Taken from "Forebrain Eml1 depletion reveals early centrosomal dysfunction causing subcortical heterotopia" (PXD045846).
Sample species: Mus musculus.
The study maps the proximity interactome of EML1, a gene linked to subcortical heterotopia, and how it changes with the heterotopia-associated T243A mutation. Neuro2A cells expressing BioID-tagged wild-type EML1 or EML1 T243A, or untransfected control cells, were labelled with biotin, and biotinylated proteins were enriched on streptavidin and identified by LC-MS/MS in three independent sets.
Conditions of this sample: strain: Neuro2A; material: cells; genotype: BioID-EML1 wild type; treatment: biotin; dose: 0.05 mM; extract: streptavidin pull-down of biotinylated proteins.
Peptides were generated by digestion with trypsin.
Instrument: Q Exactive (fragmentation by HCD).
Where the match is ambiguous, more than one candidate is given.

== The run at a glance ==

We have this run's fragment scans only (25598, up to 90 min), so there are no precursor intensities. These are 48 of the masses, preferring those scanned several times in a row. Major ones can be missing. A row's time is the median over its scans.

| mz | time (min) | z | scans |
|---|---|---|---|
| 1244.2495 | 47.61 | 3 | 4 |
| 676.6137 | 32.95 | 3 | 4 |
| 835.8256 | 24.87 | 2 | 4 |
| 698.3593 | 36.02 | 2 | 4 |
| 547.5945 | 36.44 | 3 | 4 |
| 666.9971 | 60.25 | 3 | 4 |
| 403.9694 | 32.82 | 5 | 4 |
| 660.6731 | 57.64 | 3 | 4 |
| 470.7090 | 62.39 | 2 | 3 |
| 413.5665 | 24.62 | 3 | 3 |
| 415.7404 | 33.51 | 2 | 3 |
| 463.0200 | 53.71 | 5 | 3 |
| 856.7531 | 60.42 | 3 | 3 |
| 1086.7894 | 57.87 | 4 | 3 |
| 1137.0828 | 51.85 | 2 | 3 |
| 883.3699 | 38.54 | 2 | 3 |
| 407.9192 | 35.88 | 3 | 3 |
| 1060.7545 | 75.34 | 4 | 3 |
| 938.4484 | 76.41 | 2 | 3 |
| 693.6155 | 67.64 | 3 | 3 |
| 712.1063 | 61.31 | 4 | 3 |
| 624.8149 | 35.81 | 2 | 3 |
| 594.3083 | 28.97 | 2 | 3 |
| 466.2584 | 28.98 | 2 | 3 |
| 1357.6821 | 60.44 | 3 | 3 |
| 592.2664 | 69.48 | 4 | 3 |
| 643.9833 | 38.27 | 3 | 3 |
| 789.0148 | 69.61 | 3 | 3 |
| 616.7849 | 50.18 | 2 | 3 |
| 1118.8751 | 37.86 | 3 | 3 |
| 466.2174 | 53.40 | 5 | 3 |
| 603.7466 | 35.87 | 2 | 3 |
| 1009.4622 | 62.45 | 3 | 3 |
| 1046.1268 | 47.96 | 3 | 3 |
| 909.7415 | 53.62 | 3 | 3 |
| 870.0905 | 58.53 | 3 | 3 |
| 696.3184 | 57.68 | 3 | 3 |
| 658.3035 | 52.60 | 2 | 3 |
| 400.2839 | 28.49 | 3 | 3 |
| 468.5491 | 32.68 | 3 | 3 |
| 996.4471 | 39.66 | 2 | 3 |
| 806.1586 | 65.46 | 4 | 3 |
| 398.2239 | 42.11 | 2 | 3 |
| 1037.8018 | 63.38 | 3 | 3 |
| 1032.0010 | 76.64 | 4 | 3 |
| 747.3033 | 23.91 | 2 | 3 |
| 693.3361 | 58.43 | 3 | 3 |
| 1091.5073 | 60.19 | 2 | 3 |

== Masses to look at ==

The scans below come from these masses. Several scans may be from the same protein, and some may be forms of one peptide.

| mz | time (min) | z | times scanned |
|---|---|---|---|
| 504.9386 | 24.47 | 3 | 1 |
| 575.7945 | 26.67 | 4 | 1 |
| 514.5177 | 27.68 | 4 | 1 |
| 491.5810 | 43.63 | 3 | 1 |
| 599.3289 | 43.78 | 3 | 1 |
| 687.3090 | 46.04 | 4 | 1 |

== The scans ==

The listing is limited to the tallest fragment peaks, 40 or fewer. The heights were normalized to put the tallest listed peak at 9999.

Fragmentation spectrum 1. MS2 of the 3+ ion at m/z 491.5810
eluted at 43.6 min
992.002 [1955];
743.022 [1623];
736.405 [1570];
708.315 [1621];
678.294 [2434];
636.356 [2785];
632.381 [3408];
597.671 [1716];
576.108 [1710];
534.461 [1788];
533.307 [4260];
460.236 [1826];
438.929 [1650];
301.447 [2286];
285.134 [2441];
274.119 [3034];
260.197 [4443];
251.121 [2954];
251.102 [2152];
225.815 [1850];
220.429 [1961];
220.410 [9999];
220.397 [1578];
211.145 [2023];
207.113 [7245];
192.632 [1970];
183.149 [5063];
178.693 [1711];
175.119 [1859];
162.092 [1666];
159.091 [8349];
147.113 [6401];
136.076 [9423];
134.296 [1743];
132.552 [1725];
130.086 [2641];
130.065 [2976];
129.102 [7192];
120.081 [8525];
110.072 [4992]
Peak identities: nothing assigned
Top candidate: unknown

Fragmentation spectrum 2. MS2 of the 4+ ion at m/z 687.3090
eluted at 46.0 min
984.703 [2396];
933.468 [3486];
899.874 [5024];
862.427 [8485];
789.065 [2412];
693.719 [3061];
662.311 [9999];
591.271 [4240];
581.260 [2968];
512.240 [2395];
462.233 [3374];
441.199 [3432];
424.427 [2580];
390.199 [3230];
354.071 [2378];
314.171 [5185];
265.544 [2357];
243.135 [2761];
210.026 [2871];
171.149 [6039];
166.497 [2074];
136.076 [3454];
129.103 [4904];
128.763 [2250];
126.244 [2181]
Peak identities: nothing assigned
Top candidate: no reliable match

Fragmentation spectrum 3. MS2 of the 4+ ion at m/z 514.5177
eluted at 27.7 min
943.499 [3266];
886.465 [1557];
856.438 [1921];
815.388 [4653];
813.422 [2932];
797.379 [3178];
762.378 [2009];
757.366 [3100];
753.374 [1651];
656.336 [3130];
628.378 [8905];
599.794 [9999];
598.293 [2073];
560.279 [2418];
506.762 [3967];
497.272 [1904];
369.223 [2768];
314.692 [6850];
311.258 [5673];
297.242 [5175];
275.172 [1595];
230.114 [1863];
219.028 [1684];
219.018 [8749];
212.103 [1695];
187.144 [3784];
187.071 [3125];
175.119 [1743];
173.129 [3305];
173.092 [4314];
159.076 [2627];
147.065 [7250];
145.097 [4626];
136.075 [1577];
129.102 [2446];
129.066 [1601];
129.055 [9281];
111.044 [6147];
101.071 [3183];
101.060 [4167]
Peak identities: 275.172 is y2, 598.293 is y5, 813.422 is y7, 506.762 is y9++, 599.794 is y11++, 656.336 is y12++, 173.092 is b2, 129.102 is y1-H2O, 762.378 is y14-NH3++, 497.272 is b5-H2O, 145.097 is a2, 101.071 is imm Q
Top candidate: ATQTLQTLGEAQSKGEHQK (fairly high)

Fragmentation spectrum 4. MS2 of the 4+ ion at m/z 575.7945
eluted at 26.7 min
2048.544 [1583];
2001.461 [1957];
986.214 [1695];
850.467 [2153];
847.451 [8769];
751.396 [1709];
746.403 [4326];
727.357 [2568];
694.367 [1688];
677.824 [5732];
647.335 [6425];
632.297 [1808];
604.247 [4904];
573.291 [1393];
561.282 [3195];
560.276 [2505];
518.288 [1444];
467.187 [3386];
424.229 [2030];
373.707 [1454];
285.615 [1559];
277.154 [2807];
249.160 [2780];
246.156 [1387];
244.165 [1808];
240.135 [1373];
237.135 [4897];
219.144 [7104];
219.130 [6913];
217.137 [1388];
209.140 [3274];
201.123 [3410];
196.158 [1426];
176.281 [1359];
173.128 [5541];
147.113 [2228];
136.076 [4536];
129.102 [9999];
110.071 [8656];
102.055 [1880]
Peak identities: 147.113 is y1, 518.288 is y4, 647.335 is y5, 746.403 is y6, 373.707 is y6++, 847.451 is y7, 424.229 is y7++, 237.135 is b2, 467.187 is b4, 604.247 is b5, 677.824 is b12++, 727.357 is b13++, 129.102 is y1-H2O, 209.140 is a2, 173.128 is internal-VT-CO, 201.123 is internal-VT, 102.055 is imm E, 110.071 is imm H
Top candidate: HVDDHPPKAVEEVTVEKNEK (fairly high)

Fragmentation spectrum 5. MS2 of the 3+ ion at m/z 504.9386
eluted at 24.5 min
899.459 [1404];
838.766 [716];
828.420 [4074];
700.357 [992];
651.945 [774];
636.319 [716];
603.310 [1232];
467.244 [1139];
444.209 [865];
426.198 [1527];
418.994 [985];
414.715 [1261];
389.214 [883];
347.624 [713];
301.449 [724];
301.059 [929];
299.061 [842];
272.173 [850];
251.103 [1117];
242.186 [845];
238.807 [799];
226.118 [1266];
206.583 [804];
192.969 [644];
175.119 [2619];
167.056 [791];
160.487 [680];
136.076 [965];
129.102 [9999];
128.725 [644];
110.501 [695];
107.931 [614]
Peak identities: 175.119 is y1, 389.214 is y3, 603.310 is y5, 828.420 is y7, 414.715 is y7++, 899.459 is y8, 636.319 is y11++, 700.357 is y12++, 467.244 is y12+++, 242.186 is b2, 444.209 is internal-EDKA
Top candidate: LKEDKAPQVDVDR (high)

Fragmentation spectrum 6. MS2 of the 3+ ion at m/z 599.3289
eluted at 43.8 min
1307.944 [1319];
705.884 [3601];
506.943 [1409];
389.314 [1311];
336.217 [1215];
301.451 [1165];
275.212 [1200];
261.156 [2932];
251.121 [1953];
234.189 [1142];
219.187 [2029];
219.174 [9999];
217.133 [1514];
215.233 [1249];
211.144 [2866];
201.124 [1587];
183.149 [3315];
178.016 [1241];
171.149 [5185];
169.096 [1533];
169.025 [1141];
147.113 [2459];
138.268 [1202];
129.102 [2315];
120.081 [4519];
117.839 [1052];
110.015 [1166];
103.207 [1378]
Peak identities: nothing assigned
Top candidate: unassigned

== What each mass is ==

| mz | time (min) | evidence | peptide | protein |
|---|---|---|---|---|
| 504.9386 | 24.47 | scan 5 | LKEDKAPQVDVDR | Gars1 |
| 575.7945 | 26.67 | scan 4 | HVDDHPPKAVEEVTVEKNEK | Tjp1 |
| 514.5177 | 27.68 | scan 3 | ATQTLQTLGEAQSKGEHQK | Mybbp1a |
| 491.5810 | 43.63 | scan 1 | not assigned | - |
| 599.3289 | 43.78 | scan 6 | not assigned | - |
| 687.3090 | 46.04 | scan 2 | not assigned | - |